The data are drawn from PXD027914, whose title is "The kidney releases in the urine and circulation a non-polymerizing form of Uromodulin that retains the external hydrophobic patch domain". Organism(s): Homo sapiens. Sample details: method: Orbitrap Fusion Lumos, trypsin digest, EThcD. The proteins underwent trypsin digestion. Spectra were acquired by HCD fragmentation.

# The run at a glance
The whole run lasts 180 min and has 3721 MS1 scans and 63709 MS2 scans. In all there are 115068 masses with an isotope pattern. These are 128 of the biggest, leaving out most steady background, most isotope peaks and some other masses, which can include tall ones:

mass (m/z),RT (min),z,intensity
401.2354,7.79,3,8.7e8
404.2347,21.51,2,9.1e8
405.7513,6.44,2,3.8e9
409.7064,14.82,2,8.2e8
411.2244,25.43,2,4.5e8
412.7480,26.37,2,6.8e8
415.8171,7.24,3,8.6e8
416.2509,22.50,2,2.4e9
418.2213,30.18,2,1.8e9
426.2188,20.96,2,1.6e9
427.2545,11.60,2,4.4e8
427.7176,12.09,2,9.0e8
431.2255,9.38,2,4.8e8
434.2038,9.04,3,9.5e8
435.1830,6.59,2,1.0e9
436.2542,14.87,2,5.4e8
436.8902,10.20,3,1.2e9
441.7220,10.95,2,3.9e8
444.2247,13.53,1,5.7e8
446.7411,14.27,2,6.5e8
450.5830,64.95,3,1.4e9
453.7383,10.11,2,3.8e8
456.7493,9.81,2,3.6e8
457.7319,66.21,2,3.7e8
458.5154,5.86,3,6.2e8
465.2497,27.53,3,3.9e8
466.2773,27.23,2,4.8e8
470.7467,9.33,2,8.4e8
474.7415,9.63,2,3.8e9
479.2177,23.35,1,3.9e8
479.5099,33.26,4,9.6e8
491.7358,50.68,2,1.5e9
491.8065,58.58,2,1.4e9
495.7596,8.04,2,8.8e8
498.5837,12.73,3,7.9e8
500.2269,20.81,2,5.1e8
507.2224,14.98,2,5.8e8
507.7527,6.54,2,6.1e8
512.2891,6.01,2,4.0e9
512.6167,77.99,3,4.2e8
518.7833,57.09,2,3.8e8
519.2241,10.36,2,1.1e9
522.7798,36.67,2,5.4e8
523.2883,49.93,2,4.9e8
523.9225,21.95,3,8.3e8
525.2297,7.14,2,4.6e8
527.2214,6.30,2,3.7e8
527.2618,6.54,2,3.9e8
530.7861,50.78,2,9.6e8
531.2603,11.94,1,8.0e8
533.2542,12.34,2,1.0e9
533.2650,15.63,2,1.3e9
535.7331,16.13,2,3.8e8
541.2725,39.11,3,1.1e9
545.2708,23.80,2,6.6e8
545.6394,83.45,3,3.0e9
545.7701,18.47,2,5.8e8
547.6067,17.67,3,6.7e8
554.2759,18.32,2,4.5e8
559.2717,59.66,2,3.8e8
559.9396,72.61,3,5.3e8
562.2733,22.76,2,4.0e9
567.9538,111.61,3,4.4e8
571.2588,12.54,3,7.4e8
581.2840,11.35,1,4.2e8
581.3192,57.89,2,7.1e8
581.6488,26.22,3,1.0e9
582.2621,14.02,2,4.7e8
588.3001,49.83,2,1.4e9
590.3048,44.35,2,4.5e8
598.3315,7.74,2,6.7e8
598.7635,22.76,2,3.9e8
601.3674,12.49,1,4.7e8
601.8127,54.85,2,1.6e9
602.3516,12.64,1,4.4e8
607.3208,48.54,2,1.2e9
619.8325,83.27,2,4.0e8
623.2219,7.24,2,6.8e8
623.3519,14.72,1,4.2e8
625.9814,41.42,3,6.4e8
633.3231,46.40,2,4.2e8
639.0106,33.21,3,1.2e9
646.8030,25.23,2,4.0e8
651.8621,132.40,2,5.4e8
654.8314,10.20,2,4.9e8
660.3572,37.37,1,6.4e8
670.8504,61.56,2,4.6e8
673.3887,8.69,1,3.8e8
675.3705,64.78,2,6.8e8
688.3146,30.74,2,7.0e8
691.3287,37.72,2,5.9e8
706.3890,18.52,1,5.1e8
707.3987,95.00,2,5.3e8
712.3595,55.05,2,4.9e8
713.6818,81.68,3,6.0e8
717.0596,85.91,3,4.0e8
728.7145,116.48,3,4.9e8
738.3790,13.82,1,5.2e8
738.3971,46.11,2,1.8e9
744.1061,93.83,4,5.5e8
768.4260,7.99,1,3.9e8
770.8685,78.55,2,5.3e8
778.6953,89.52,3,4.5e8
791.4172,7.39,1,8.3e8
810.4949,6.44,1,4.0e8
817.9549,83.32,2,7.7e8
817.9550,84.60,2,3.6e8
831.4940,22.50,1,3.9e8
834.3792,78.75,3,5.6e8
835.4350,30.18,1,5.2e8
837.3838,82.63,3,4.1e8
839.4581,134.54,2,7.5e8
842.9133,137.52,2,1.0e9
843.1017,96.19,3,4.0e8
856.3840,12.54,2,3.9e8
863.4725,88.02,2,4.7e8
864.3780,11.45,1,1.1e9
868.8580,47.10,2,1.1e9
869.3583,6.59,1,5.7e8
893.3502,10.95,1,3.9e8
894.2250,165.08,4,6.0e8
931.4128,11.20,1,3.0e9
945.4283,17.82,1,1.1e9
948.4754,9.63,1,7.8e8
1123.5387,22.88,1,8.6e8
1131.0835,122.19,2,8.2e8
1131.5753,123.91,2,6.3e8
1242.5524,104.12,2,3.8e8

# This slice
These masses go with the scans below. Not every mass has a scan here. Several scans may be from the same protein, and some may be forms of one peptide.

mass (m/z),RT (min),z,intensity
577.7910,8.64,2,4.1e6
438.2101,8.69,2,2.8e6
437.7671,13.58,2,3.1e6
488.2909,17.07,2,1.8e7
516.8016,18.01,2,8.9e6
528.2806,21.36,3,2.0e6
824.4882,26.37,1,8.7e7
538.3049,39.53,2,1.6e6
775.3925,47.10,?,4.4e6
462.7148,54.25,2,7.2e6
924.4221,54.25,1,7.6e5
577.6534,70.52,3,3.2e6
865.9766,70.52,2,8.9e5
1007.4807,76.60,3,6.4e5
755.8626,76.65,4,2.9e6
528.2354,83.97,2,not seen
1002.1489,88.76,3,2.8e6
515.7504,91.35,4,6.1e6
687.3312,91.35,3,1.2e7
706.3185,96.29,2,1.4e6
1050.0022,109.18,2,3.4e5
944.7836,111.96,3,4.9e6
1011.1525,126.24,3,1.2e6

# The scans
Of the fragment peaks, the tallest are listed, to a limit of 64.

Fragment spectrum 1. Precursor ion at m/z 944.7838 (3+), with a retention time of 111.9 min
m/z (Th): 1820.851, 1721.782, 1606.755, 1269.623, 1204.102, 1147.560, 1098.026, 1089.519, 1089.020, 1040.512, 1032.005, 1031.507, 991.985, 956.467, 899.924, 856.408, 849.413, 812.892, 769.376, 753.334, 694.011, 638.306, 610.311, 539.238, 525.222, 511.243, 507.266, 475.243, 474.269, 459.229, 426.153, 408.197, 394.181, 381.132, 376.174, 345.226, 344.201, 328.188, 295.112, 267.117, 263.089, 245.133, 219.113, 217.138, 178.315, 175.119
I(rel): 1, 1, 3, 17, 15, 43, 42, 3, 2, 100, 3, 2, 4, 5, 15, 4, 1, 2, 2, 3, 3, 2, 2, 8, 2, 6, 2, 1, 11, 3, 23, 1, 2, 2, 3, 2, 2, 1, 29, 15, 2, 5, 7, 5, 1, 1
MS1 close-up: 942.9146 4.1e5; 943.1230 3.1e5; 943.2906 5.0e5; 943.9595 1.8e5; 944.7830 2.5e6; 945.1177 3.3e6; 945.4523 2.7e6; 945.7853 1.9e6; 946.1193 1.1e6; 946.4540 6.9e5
Assigned peaks: 175.119 = y1, 345.226 = y3, 474.269 = y4, 849.413 = y7, 769.376 = y14 2+, 812.892 = y15 2+, 856.408 = y16 2+, 899.924 = y17 2+, 956.467 = y18 2+, 991.985 = y19 2+, 1040.512 = y20 2+, 1098.026 = y21 2+, 1147.560 = y22 2+, 1204.102 = y23 2+, 1269.623 = y24 2+, 295.112 = b2, 426.153 = b3, 539.238 = b4, 638.306 = b5, 753.334 = b6, 1606.755 = y15-H2O, 1031.507 = y20-H2O 2+, 1089.020 = y21-H2O 2+, 1089.519 = y21-NH3 2+, 267.117 = a2, 511.243 = a4, 610.311 = a5, 217.138 = int(MI-CO), 245.133 = int(MI), 263.089 = int(MM), 328.188 = int(IVD), 344.201 = int(MIV), 376.174 = int(MMI), 459.229 = int(MIVD), 475.243 = int(MMIV), 1032.005 = y20-H2O 2+ 13C
Putative peptide: YMMIVDPAISSSGPAGSYRPYDEGLR
P(correct): 99%
From: Lysosomal alpha-glucosidase (GAA, P10253)

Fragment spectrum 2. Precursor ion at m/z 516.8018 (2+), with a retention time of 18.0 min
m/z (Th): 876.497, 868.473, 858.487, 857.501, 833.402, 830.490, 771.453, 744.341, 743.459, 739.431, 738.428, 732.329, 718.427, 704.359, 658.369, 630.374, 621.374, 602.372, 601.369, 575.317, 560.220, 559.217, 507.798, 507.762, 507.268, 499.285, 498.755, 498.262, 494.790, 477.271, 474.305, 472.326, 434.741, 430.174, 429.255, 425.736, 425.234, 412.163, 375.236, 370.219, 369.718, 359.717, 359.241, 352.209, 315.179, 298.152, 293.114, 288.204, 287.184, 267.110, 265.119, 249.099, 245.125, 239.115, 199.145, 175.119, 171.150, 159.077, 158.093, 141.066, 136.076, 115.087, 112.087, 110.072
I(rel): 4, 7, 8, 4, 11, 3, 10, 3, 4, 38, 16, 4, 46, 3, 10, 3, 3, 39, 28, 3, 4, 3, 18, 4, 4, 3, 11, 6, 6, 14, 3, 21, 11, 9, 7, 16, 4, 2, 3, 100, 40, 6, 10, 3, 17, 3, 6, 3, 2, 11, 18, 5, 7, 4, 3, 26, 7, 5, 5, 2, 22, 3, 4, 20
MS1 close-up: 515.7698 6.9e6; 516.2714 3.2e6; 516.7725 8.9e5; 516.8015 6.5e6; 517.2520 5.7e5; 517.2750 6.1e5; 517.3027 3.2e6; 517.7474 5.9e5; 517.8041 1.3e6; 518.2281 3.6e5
Assigned peaks: 175.119 = y1, 375.236 = y3, 474.305 = y4, 621.374 = y5, 718.427 = y6, 359.717 = y6 2+, 159.077 = b2, 315.179 = b3, 658.369 = b6, 771.453 = b7, 858.487 = b8, 158.093 = y1-NH3, 245.125 = y2-NH3, 857.501 = y7-NH3, 429.255 = y7-NH3 2+, 141.066 = b2-H2O, 298.152 = b3-NH3, 287.184 = a3, 630.374 = a6, 743.459 = a7, 830.490 = a8, 507.798 = p-H2O 2+, 112.087 = imm. R-NH3
Putative peptide: GTRPFVISR
P(correct): 99%
From: Lysosomal alpha-glucosidase (GAA, P10253)
Probably mixed in: YEHELALR (2+), giving 288.204 = y2, 293.114 = b2, 359.241 = y3, 430.174 = b3, 472.326 = y4, 559.217 = b4, 601.369 = y5, 738.428 = y6

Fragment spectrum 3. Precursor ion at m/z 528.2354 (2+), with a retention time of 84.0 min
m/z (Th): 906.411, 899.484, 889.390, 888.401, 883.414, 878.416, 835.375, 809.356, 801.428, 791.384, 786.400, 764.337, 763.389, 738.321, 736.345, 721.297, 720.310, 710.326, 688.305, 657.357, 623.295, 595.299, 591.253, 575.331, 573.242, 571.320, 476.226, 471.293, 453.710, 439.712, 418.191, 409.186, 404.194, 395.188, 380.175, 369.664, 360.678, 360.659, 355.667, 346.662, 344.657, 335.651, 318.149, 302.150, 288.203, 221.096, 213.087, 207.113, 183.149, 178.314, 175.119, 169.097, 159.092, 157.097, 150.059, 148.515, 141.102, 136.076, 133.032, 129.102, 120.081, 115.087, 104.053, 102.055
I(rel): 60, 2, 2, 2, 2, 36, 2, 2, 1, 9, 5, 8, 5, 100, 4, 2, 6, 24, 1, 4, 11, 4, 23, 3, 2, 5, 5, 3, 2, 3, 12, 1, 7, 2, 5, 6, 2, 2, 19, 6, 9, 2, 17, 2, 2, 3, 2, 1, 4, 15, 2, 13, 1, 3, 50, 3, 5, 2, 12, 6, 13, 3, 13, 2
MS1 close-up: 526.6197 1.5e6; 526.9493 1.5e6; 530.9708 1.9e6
Assigned peaks: 150.059 = y1, 221.096 = y2, 318.149 = y3, 736.345 = y6, 883.414 = y7, 476.226 = b4, 591.253 = b5, 738.321 = b6, 369.664 = b6 2+, 835.375 = b7, 418.191 = b7 2+, 906.411 = b8, 453.710 = b8 2+, 573.242 = b5-H2O, 720.310 = b6-H2O, 721.297 = b6-NH3, 360.659 = b6-H2O 2+, 409.186 = b7-H2O 2+, 888.401 = b8-H2O, 889.390 = b8-NH3, 710.326 = a6, 878.416 = a8, 141.102 = int(PA-CO), 169.097 = int(PA), 104.053 = imm. M, 120.081 = imm. F
Putative peptide: DGFRDFPAM
P(correct): 99%
From: Lysosomal alpha-glucosidase (GAA, P10253)

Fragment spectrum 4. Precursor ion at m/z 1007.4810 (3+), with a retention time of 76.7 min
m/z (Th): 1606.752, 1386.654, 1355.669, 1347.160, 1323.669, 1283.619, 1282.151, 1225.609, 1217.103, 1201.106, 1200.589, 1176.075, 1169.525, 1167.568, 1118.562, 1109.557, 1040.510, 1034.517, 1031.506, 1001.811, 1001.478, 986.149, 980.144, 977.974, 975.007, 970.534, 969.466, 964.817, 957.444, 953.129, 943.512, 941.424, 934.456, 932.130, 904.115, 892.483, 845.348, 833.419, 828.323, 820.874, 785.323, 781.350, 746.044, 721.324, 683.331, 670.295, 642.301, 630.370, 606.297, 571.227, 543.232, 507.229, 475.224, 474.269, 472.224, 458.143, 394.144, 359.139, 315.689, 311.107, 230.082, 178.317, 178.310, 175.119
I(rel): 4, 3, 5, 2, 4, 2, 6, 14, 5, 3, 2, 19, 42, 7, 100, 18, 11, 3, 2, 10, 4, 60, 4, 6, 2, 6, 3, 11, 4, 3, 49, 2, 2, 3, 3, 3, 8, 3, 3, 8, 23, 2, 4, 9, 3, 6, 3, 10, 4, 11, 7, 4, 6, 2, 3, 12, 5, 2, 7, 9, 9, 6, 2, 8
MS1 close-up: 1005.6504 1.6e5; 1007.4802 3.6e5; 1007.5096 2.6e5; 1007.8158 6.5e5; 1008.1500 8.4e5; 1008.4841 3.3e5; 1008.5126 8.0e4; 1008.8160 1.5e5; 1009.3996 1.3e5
Assigned peaks: 175.119 = y1, 630.370 = y5, 315.689 = y5 2+, 934.456 = y17 2+, 977.974 = y18 2+, 1034.517 = y19 2+, 1118.562 = y21 2+, 1176.075 = y22 2+, 1225.609 = y23 2+, 1282.151 = y24 2+, 1355.669 = y25 2+, 904.115 = y25 3+, 953.129 = y26 3+, 311.107 = b2, 458.143 = b3, 571.227 = b4, 670.295 = b5, 785.323 = b6, 969.466 = y18-NH3 2+, 1109.557 = y21-H2O 2+, 1167.568 = y22-NH3 2+, 1217.103 = y23-NH3 2+, 1323.669 = y25-CH4SO 2+, 1347.160 = y25-NH3 2+, 394.144 = b3-CH4SO, 507.229 = b4-CH4SO, 606.297 = b5-CH4SO, 721.324 = b6-CH4SO, 543.232 = a4, 642.301 = a5, 986.149 = p-CH4SO 3+, 1001.478 = p-H2O 3+, 1001.811 = p-NH3 3+, 475.224 = int(M[Oxidation]IVD)
Putative peptide: YM[Oxidation]M[Oxidation]IVDPAISSSGPAGSYRPYDEGLRR
P(correct): 90%
From: Lysosomal alpha-glucosidase (GAA, P10253)

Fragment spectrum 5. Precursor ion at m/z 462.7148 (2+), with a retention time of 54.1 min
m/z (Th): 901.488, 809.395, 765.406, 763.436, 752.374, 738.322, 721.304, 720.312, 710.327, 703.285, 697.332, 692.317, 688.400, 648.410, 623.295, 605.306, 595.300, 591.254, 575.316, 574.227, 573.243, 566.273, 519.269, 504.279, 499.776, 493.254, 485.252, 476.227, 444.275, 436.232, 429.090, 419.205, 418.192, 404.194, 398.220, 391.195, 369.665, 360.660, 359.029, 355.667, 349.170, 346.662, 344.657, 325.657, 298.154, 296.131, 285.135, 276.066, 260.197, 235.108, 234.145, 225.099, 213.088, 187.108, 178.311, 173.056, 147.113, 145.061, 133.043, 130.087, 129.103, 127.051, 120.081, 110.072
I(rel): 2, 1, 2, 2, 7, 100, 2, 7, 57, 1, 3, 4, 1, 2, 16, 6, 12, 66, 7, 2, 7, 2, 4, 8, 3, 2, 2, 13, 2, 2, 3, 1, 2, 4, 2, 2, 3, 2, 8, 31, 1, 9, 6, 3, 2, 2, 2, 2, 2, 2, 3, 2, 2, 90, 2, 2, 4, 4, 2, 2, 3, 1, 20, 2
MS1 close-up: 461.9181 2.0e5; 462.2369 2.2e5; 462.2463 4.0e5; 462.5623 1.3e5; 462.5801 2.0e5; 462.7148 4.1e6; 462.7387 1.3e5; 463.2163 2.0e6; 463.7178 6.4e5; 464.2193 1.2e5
Relative to scan 3, the neutral mass is about 131.04 Da lighter. The peaks in common include that scan's b4, b5, b6, b6 2+ and b7 2+. Moved by the same mass: that scan's y3 to 187.108 (y2 here), y6 to 605.306 (y5 here), y7 to 752.374 (y6 here).
Assigned peaks: 187.108 = y2, 605.306 = y5, 752.374 = y6, 809.395 = y7, 173.056 = b2, 476.227 = b4, 591.254 = b5, 296.131 = b5 2+, 738.322 = b6, 369.665 = b6 2+, 418.192 = b7 2+, 573.243 = b5-H2O, 574.227 = b5-NH3, 720.312 = b6-H2O, 360.660 = b6-H2O 2+, 145.061 = a2, 710.327 = a6, 419.205 = int(FRD), 566.273 = int(FRDF), 120.081 = imm. F
Putative peptide: DGFRDFPA
P(correct): 99%
From: Lysosomal alpha-glucosidase (GAA, P10253)

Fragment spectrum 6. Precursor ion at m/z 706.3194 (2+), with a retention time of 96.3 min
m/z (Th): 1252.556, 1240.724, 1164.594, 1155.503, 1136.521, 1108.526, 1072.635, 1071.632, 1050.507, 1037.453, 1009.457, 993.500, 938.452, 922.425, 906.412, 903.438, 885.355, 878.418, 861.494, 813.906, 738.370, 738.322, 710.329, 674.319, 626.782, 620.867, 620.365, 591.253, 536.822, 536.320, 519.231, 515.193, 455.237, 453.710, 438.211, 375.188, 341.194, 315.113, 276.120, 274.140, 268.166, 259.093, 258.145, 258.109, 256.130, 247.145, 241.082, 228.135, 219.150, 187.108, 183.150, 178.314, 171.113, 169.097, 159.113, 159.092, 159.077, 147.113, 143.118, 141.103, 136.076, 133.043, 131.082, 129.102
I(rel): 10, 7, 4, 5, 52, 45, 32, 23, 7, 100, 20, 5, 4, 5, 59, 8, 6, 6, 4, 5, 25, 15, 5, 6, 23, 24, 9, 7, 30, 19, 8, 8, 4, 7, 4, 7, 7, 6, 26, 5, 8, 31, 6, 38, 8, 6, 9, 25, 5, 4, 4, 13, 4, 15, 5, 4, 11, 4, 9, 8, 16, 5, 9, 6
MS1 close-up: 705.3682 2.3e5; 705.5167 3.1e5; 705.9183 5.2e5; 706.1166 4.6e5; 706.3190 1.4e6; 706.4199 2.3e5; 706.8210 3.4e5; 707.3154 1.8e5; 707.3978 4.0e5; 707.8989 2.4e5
Against scan 3, the neutral mass is about 356.17 Da heavier. Shared peaks include scan 3's b5, b6, b8 and b8 2+. Shifted by that mass: that scan's y3 to 674.319 (y6 here).
Assigned peaks: 276.120 = y2, 375.188 = y3, 674.319 = y6, 591.253 = b5, 738.322 = b6, 906.412 = b8, 453.710 = b8 2+, 1037.453 = b9, 519.231 = b9 2+, 1136.521 = b10, 258.109 = y2-H2O, 259.093 = y2-NH3, 710.329 = a6, 878.418 = a8, 1009.457 = a9, 1108.526 = a10
Putative peptide: DGFRDFPAMVQE
P(correct): 80%
Other contenders: other (20%)
From: Lysosomal alpha-glucosidase (GAA, P10253), if the peptide is right

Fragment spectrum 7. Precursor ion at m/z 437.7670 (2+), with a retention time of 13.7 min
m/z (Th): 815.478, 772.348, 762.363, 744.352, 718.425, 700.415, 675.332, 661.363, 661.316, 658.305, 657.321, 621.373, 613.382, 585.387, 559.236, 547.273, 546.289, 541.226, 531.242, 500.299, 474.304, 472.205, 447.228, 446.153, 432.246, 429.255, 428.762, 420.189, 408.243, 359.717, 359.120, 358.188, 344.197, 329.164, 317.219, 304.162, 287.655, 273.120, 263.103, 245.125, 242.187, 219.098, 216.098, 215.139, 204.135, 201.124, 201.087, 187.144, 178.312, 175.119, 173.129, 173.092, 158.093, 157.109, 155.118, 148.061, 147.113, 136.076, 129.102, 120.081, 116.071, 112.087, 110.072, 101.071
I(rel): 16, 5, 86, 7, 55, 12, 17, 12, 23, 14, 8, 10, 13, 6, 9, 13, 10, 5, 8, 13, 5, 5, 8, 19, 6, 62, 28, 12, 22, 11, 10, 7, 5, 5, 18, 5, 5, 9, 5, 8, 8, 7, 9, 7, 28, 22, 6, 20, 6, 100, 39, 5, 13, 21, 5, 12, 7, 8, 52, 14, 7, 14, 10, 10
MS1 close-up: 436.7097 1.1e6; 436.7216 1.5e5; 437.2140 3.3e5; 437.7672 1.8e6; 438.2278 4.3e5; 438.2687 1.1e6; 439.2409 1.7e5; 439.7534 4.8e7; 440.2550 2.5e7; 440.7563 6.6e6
Relative to scan 2, this peptide measures about 158.07 Da lighter. The peaks in common include scan 2's y1, y4, y5, y6 and y6 2+. Moved by the same mass: that scan's b6 to 500.299 (b4 here), b7 to 613.382 (b5 here), b8 to 700.415 (b6 here).
Assigned peaks: 175.119 = y1, 474.304 = y4, 621.373 = y5, 718.425 = y6, 359.717 = y6 2+, 500.299 = b4, 613.382 = b5, 700.415 = b6, 157.109 = y1-H2O, 158.093 = y1-NH3, 245.125 = y2-NH3, 585.387 = a5, 428.762 = p-H2O 2+, 429.255 = p-NH3 2+, 344.197 = int(PFV), 112.087 = imm. R-NH3, 120.081 = imm. F
Putative peptide: RPFVISR
P(correct): 99%
From: Lysosomal alpha-glucosidase (GAA, P10253)

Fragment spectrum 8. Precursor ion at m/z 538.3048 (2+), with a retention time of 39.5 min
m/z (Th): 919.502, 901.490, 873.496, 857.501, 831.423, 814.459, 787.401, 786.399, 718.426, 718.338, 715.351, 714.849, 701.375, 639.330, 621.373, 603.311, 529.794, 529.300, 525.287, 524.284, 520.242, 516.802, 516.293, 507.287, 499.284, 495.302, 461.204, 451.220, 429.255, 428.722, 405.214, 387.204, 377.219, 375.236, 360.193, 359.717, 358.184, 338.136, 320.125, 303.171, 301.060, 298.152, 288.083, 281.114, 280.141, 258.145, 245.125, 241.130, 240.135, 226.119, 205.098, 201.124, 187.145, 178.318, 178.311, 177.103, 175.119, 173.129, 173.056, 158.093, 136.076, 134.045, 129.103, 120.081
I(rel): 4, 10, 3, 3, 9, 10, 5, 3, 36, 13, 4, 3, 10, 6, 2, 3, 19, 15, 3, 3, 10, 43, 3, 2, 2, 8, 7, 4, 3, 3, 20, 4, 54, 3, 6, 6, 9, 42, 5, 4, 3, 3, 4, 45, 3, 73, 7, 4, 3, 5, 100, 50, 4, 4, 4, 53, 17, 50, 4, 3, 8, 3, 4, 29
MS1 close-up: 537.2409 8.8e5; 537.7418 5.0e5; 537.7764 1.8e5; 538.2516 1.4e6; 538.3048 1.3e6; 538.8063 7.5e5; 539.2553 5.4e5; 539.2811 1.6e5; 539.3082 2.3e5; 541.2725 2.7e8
Assigned peaks: 175.119 = y1, 375.236 = y3, 621.373 = y5, 718.426 = y6, 359.717 = y6 2+, 358.184 = b3, 701.375 = b6, 814.459 = b7, 901.490 = b8, 158.093 = y1-NH3, 245.125 = y2-NH3, 857.501 = y7-NH3, 429.255 = y7-NH3 2+, 873.496 = a8, 529.300 = p-H2O 2+, 529.794 = p-NH3 2+, 120.081 = imm. F
Putative peptide: [Carbamyl]-GTRPFVISR
P(correct): 45%
Other contenders: other (55%)
From: Lysosomal alpha-glucosidase (GAA, P10253), if the peptide is right

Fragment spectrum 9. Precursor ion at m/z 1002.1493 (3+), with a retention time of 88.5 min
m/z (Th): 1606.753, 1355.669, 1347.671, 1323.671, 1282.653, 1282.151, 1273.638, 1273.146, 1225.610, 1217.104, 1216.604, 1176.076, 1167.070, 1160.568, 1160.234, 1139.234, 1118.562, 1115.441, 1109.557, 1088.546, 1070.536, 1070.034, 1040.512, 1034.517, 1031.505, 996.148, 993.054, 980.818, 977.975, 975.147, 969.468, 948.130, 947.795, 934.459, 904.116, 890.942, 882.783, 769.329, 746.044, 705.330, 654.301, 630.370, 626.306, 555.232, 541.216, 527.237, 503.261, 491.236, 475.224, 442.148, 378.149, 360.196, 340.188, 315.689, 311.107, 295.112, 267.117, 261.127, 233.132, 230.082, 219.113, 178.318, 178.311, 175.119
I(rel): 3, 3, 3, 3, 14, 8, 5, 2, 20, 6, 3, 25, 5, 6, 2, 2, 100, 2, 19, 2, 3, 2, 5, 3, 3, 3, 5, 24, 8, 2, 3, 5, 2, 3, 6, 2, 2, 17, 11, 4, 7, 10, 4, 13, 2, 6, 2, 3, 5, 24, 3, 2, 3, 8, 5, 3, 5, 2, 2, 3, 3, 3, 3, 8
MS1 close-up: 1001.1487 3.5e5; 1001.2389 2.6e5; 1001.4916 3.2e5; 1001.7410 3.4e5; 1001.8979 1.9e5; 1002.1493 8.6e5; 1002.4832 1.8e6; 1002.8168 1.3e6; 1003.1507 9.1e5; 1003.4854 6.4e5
Against scan 4, this peptide measures about 16.00 Da lighter. Recurring here: that scan's y5 2+, y17 2+, y18 2+, y19 2+, y21 2+, y22 2+, y23 2+ and y24 2+. Shifted by that mass, divided by the ion's charge: that scan's b3 to 442.148, b4 to 555.232, b5 to 654.301, b6 to 769.329, y25 2+ to 1347.671.
Assigned peaks: 175.119 = y1, 630.370 = y5, 315.689 = y5 2+, 503.261 = y8 2+, 890.942 = y16 2+, 934.459 = y17 2+, 977.975 = y18 2+, 1034.517 = y19 2+, 1070.034 = y20 2+, 1118.562 = y21 2+, 1176.076 = y22 2+, 1225.610 = y23 2+, 1282.151 = y24 2+, 1347.671 = y25 2+, 947.795 = y26 3+, 311.107 = b2, 442.148 = b3, 555.232 = b4, 654.301 = b5, 769.329 = b6, 969.468 = y18-NH3 2+, 1109.557 = y21-H2O 2+, 1167.070 = y22-H2O 2+, 1216.604 = y23-H2O 2+, 1217.104 = y23-NH3 2+, 1273.146 = y24-H2O 2+, 1273.638 = y24-NH3 2+, 378.149 = b3-CH4SO, 491.236 = b4-CH4SO, 705.330 = b6-CH4SO, 1160.568 = b11-CH4SO, 527.237 = a4, 626.306 = a5, 980.818 = p-CH4SO 3+, 996.148 = p-H2O 3+, 948.130 = y26 3+ 13C, 1070.536 = y20 2+ 13C, 1282.653 = y24 2+ 13C
Putative peptide: YM[Oxidation]MIVDPAISSSGPAGSYRPYDEGLRR
P(correct): 65%
Other contenders: YMM[Oxidation]IVDPAISSSGPAGSYRPYDEGLRR (35%)
From: Lysosomal alpha-glucosidase (GAA, P10253)

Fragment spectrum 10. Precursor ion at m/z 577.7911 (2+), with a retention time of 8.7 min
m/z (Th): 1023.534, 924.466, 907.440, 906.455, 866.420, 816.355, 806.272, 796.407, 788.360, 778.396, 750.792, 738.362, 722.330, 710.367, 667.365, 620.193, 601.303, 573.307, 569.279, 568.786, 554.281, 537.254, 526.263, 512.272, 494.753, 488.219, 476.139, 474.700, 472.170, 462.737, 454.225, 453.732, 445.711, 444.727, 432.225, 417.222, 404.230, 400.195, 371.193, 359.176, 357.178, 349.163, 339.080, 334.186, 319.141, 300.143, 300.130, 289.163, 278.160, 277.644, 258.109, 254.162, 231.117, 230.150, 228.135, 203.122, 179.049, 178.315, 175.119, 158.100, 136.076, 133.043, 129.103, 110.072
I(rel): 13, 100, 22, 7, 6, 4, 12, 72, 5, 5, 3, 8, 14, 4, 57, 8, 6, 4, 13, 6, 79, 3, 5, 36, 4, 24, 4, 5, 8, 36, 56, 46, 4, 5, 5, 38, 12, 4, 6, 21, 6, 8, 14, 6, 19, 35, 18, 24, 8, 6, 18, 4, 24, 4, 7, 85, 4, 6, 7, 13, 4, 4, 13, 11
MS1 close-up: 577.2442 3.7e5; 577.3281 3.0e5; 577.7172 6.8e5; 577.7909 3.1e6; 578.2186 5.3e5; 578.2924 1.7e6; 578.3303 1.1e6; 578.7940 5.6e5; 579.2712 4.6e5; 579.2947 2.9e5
Assigned peaks: 175.119 = y1, 289.163 = y3, 417.222 = y4, 554.281 = y5, 277.644 = y5 2+, 667.365 = y6, 334.186 = y6 2+, 796.407 = y7, 924.466 = y8, 462.737 = y8 2+, 1023.534 = y9, 512.272 = y9 2+, 231.117 = b2, 359.176 = b3, 488.219 = b4, 601.303 = b5, 738.362 = b6, 866.420 = b7, 400.195 = y4-NH3, 537.254 = y5-NH3, 778.396 = y7-H2O, 906.455 = y8-H2O, 907.440 = y8-NH3, 453.732 = y8-H2O 2+, 454.225 = y8-NH3 2+, 203.122 = a2, 573.307 = a5, 710.367 = a6, 568.786 = p-H2O 2+, 569.279 = p-NH3 2+, 228.135 = int(VQ), 258.109 = int(QE), 357.178 = int(VQE), 371.193 = int(QEL), 110.072 = imm. H
Putative peptide: MVQELHQGGR
P(correct): 99%
From: Lysosomal alpha-glucosidase (GAA, P10253)

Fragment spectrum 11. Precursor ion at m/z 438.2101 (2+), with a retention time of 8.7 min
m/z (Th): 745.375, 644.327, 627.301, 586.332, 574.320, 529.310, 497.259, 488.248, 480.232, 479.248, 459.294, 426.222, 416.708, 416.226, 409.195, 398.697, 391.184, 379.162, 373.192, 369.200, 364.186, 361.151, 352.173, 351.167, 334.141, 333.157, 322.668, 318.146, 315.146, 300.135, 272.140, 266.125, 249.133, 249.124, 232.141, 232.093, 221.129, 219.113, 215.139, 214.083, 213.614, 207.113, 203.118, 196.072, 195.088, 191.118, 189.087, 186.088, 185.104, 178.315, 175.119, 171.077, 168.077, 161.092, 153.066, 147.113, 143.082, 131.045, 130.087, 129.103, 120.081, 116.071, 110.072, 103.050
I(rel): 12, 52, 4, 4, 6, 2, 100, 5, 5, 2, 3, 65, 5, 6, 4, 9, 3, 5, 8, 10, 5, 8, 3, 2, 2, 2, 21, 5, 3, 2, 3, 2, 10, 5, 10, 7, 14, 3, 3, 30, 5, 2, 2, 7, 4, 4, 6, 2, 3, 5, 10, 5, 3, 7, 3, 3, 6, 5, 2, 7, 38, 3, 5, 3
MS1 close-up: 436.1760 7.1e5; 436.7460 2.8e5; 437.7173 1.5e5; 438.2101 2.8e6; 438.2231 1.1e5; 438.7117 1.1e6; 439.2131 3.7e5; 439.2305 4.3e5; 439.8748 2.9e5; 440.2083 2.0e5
Assigned peaks: 175.119 = y1, 232.141 = y2, 369.200 = y3, 426.222 = y4, 213.614 = y4 2+, 497.259 = y5, 249.133 = y5 2+, 644.327 = y6, 322.668 = y6 2+, 745.375 = y7, 373.192 = y7 2+, 131.045 = b1, 232.093 = b2, 379.162 = b3, 352.173 = y3-NH3, 409.195 = y4-NH3, 480.232 = y5-NH3, 627.301 = y6-NH3, 364.186 = y7-H2O 2+, 214.083 = b2-H2O, 361.151 = b3-H2O, 103.050 = a1, 351.167 = a3, 191.118 = int(FA-CO), 195.088 = int(GH), 219.113 = int(FA), 221.129 = int(TF-CO), 249.124 = int(TF), 266.125 = int(AGH), 110.072 = imm. H, 120.081 = imm. F
Putative peptide: [Carbamyl]-STFAGHGR
P(correct): 90%
From: Lysosomal alpha-glucosidase (GAA, P10253)

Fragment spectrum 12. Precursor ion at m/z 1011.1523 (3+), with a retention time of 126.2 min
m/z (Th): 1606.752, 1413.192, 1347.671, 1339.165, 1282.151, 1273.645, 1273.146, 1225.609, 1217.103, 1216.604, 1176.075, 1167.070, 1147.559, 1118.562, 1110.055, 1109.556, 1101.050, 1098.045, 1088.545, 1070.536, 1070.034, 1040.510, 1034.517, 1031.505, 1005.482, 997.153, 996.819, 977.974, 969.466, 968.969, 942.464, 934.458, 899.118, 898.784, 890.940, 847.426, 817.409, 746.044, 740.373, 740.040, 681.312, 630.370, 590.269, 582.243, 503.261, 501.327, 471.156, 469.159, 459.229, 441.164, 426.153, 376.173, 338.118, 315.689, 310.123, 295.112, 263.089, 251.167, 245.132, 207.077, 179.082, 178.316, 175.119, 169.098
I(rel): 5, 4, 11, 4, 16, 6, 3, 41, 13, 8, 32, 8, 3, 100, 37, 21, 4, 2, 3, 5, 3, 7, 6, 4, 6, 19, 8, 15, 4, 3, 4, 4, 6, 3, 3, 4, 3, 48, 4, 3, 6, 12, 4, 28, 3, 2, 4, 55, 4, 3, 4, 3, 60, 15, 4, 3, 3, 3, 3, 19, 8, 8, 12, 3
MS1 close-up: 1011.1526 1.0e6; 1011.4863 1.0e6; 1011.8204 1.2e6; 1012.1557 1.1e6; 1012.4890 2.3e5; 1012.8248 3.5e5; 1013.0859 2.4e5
Against scan 4, the neutral mass is about 11.01 Da heavier. Shared peaks include that scan's y5 2+, y17 2+, y18 2+, y19 2+, y21 2+, y22 2+, y23 2+ and y24 2+. Shifted by that mass: that scan's b3 to 469.159, b4 to 582.243, b5 to 681.312.
Assigned peaks: 175.119 = y1, 501.327 = y4, 251.167 = y4 2+, 630.370 = y5, 315.689 = y5 2+, 503.261 = y8 2+, 847.426 = y15 2+, 890.940 = y16 2+, 934.458 = y17 2+, 977.974 = y18 2+, 1034.517 = y19 2+, 1070.034 = y20 2+, 1118.562 = y21 2+, 1176.075 = y22 2+, 1225.609 = y23 2+, 1282.151 = y24 2+, 1347.671 = y25 2+, 898.784 = y25 3+, 1413.192 = y26 2+, 942.464 = y26 3+, 207.077 = b1, 338.118 = b2, 469.159 = b3, 582.243 = b4, 681.312 = b5, 968.969 = y18-H2O 2+, 969.466 = y18-NH3 2+, 1109.556 = y21-H2O 2+, 1110.055 = y21-NH3 2+, 1167.070 = y22-H2O 2+, 1216.604 = y23-H2O 2+, 1217.103 = y23-NH3 2+, 1273.146 = y24-H2O 2+, 1273.645 = y24-NH3 2+, 1339.165 = y25-NH3 2+, 179.082 = a1, 310.123 = a2, 441.164 = a3, 1005.482 = p-NH3 3+, 169.098 = int(PA), 245.132 = int(MI), 263.089 = int(MM), 376.173 = int(MMI), 459.229 = int(MIVD), 899.118 = y25 3+ 13C, 1070.536 = y20 2+ 13C
Putative peptide: [Carbamyl]-YMMIVDPAISSSGPAGSYRPYDEGLRR
P(correct): 90%
From: Lysosomal alpha-glucosidase (GAA, P10253)

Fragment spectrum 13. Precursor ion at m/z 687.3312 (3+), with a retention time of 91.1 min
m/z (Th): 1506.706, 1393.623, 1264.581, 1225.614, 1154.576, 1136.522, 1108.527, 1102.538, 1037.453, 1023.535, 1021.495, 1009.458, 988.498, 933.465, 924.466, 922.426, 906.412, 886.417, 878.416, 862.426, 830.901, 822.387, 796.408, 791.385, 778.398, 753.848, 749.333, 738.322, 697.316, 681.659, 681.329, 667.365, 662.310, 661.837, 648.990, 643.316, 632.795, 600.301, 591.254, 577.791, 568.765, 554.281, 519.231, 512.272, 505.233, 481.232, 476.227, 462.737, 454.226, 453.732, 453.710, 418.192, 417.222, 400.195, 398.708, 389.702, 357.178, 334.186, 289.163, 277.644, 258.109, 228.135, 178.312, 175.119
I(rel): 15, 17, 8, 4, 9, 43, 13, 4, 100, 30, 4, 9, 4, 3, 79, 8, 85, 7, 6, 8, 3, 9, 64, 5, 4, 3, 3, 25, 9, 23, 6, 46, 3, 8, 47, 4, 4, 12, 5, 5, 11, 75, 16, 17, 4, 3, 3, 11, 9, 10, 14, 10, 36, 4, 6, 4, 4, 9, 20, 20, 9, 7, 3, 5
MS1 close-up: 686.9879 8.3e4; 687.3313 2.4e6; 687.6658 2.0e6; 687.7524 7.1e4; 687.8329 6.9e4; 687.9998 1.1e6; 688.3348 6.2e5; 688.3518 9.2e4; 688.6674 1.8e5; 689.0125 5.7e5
Against scan 10, this peptide measures about 905.40 Da heavier. The peaks in common include scan 10's y5 2+, y6, y6 2+, y7, y8, y8 2+, y9 and y9 2+. Shifted by that mass: scan 10's b2 to 1136.522 (b10 here), b3 to 1264.581 (b11 here), b4 to 1393.623 (b12 here), b5 to 1506.706 (b13 here).
Assigned peaks: 175.119 = y1, 289.163 = y3, 417.222 = y4, 554.281 = y5, 277.644 = y5 2+, 667.365 = y6, 334.186 = y6 2+, 796.408 = y7, 398.708 = y7 2+, 924.466 = y8, 462.737 = y8 2+, 1023.535 = y9, 512.272 = y9 2+, 1154.576 = y10, 577.791 = y10 2+, 1225.614 = y11, 661.837 = y12 2+, 648.990 = y17 3+, 476.227 = b4, 591.254 = b5, 738.322 = b6, 418.192 = b7 2+, 906.412 = b8, 453.710 = b8 2+, 1037.453 = b9, 519.231 = b9 2+, 1136.522 = b10, 568.765 = b10 2+, 1264.581 = b11, 632.795 = b11 2+, 1393.623 = b12, 697.316 = b12 2+, 1506.706 = b13, 822.387 = b14 2+, 886.417 = b15 2+, 400.195 = y4-NH3, 778.398 = y7-H2O, 389.702 = y7-H2O 2+, 453.732 = y8-H2O 2+, 454.226 = y8-NH3 2+, 862.426 = y15-NH3 2+, 878.416 = a8, 1009.458 = a9, 1108.527 = a10, 681.329 = p-H2O 3+, 681.659 = p-NH3 3+, 228.135 = int(VQ), 258.109 = int(QE), 357.178 = int(VQE)
Putative peptide: DGFRDFPAMVQELHQGGR
P(correct): 99%
From: Lysosomal alpha-glucosidase (GAA, P10253)

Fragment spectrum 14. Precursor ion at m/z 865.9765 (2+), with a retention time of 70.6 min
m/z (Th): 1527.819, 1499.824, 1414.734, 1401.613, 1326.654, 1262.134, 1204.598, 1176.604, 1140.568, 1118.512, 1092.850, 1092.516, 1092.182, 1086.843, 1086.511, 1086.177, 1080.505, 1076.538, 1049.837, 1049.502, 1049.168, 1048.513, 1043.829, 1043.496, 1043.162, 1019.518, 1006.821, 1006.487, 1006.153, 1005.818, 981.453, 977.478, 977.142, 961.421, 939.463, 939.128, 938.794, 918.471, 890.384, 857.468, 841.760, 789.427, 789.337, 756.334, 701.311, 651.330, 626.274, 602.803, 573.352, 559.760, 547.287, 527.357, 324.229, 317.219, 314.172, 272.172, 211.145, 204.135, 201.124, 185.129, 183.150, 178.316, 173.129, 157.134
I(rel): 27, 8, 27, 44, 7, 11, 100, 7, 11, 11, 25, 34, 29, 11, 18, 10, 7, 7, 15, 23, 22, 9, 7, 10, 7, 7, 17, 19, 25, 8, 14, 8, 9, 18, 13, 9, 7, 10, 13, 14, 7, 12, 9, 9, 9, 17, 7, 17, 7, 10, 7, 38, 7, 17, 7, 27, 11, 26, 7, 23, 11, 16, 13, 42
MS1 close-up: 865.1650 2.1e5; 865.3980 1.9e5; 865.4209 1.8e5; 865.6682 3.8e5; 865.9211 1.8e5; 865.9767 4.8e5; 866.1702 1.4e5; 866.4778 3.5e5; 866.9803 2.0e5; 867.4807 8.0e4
Assigned peaks: 204.135 = y2, 317.219 = y3, 527.357 = y5, 573.352 = b5, 789.427 = b7, 918.471 = b8, 1019.518 = b9, 1076.538 = b10, 1204.598 = b11, 602.803 = b11 2+, 651.330 = b12 2+, 1414.734 = b13, 1527.819 = b14, 1499.824 = y14-H2O, 1176.604 = a11, 857.468 = p-NH3 2+, 324.229 = int(PLI)
Putative peptide: RGVFITN[Deamidated]ETGQPLIGK
P(correct): 98%
From: Lysosomal alpha-glucosidase (GAA, P10253)

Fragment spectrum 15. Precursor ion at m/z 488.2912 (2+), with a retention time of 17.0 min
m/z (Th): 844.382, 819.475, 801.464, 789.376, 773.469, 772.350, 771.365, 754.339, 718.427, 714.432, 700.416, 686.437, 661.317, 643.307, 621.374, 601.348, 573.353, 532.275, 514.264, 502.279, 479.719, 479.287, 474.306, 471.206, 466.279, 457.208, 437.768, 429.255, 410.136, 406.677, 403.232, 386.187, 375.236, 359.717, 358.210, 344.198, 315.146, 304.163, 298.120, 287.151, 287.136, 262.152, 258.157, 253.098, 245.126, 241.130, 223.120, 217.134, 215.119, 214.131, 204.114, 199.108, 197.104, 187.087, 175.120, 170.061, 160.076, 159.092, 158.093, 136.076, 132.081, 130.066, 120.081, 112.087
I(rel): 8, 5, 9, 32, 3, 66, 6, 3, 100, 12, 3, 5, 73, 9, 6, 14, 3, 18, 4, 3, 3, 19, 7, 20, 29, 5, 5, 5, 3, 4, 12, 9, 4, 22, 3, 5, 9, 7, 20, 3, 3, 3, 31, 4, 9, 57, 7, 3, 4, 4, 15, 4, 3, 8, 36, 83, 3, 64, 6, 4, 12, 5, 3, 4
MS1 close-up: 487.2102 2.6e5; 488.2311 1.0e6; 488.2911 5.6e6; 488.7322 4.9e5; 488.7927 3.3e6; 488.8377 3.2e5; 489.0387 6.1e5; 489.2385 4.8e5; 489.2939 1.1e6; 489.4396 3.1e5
Relative to scan 2, the neutral mass is about 57.02 Da lighter. Shared peaks include scan 2's y1, y3, y4, y5, y6 and y6 2+. Shifted by that mass: that scan's b3 to 258.157 (b2 here), b6 to 601.348 (b5 here), b7 to 714.432 (b6 here), b8 to 801.464 (b7 here).
Assigned peaks: 175.120 = y1, 262.152 = y2, 375.236 = y3, 474.306 = y4, 621.374 = y5, 718.427 = y6, 359.717 = y6 2+, 437.768 = y7 2+, 258.157 = b2, 502.279 = b4, 601.348 = b5, 714.432 = b6, 801.464 = b7, 158.093 = y1-NH3, 245.126 = y2-NH3, 358.210 = y3-NH3, 700.416 = y6-H2O, 429.255 = y7-NH3 2+, 241.130 = b2-NH3, 573.353 = a5, 686.437 = a6, 773.469 = a7, 479.287 = p-H2O 2+, 344.198 = int(PFV), 112.087 = imm. R-NH3, 120.081 = imm. F
Putative peptide: TRPFVISR
P(correct): 99%
From: Lysosomal alpha-glucosidase (GAA, P10253)

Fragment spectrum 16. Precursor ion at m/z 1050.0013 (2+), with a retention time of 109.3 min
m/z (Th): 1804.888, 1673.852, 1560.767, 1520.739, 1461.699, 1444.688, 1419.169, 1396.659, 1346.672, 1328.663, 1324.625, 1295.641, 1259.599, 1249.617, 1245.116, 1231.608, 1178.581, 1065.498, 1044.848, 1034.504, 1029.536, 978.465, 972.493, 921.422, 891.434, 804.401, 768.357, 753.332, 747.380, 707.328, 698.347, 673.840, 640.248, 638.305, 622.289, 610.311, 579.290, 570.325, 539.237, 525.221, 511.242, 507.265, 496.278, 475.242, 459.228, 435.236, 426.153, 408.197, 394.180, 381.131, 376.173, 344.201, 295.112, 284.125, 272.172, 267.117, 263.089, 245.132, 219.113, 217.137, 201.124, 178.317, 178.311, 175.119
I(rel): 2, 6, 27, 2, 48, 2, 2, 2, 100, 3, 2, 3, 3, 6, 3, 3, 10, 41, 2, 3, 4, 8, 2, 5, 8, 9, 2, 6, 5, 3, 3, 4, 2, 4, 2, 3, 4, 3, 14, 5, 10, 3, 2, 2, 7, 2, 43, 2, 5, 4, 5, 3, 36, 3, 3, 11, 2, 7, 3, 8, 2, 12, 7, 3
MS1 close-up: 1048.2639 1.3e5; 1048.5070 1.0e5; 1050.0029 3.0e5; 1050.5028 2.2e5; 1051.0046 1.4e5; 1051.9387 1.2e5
Compared with scan 1, the neutral mass is about 733.34 Da lighter. The peaks in common include that scan's b2, b3, b4, b5 and b6. Shifted by that mass, divided by the ion's charge: scan 1's y20 2+ to 673.840 (y14 2+ here).
Assigned peaks: 272.172 = y2, 435.236 = y3, 579.290 = y5, 747.380 = y7, 804.401 = y8, 891.434 = y9, 978.465 = y10, 1065.498 = y11, 1178.581 = y12, 1249.617 = y13, 1346.672 = y14, 673.840 = y14 2+, 1461.699 = y15, 1560.767 = y16, 1673.852 = y17, 1804.888 = y18, 295.112 = b2, 426.153 = b3, 539.237 = b4, 638.305 = b5, 753.332 = b6, 921.422 = b8, 1034.504 = b9, 1231.608 = y13-H2O, 1328.663 = y14-H2O, 267.117 = a2, 511.242 = a4, 610.311 = a5, 201.124 = int(IS), 217.137 = int(MI-CO), 245.132 = int(MI), 263.089 = int(MM), 284.125 = int(DPA), 344.201 = int(MIV), 376.173 = int(MMI), 459.228 = int(MIVD), 475.242 = int(MMIV)
Putative peptide: YMMIVDPAISSSGPAGSYRP
P(correct): 99%
From: Lysosomal alpha-glucosidase (GAA, P10253)

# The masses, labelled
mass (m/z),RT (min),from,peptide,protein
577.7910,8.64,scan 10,MVQELHQGGR,GAA
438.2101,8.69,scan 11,[Carbamyl]-STFAGHGR,GAA
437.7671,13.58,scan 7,RPFVISR,GAA
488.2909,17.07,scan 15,TRPFVISR,GAA
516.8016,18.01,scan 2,GTRPFVISR,GAA
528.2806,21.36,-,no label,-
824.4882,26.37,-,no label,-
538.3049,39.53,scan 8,[Carbamyl]-GTRPFVISR (only a guess),"GAA, if the peptide is right"
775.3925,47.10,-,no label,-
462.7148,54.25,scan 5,DGFRDFPA,GAA
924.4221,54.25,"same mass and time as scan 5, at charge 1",DGFRDFPA,GAA
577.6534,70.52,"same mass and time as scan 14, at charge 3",RGVFITN[Deamidated]ETGQPLIGK,GAA
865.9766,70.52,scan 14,RGVFITN[Deamidated]ETGQPLIGK,GAA
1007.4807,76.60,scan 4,YM[Oxidation]M[Oxidation]IVDPAISSSGPAGSYRPYDEGLRR,GAA
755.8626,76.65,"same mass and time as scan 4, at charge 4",YM[Oxidation]M[Oxidation]IVDPAISSSGPAGSYRPYDEGLRR,GAA
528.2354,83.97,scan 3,DGFRDFPAM,GAA
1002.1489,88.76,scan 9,YM[Oxidation]MIVDPAISSSGPAGSYRPYDEGLRR (site uncertain),GAA
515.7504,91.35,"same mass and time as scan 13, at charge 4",DGFRDFPAMVQELHQGGR,GAA
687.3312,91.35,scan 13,DGFRDFPAMVQELHQGGR,GAA
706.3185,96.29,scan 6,DGFRDFPAMVQE (uncertain),"GAA, if the peptide is right"
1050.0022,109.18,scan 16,YMMIVDPAISSSGPAGSYRP,GAA
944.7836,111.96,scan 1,YMMIVDPAISSSGPAGSYRPYDEGLR,GAA
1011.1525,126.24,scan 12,[Carbamyl]-YMMIVDPAISSSGPAGSYRPYDEGLRR,GAA

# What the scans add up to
- Scans 1, 2, 3, 4, 5, 7, 9, 10, 11, 12, 13, 14, 15 and 16: 12 peptides of Lysosomal alpha-glucosidase (GAA, P10253). These scans cover residues 419-436, 438-479 and 592-608 of its 952 residues. Scans 6 and 8 may belong here too.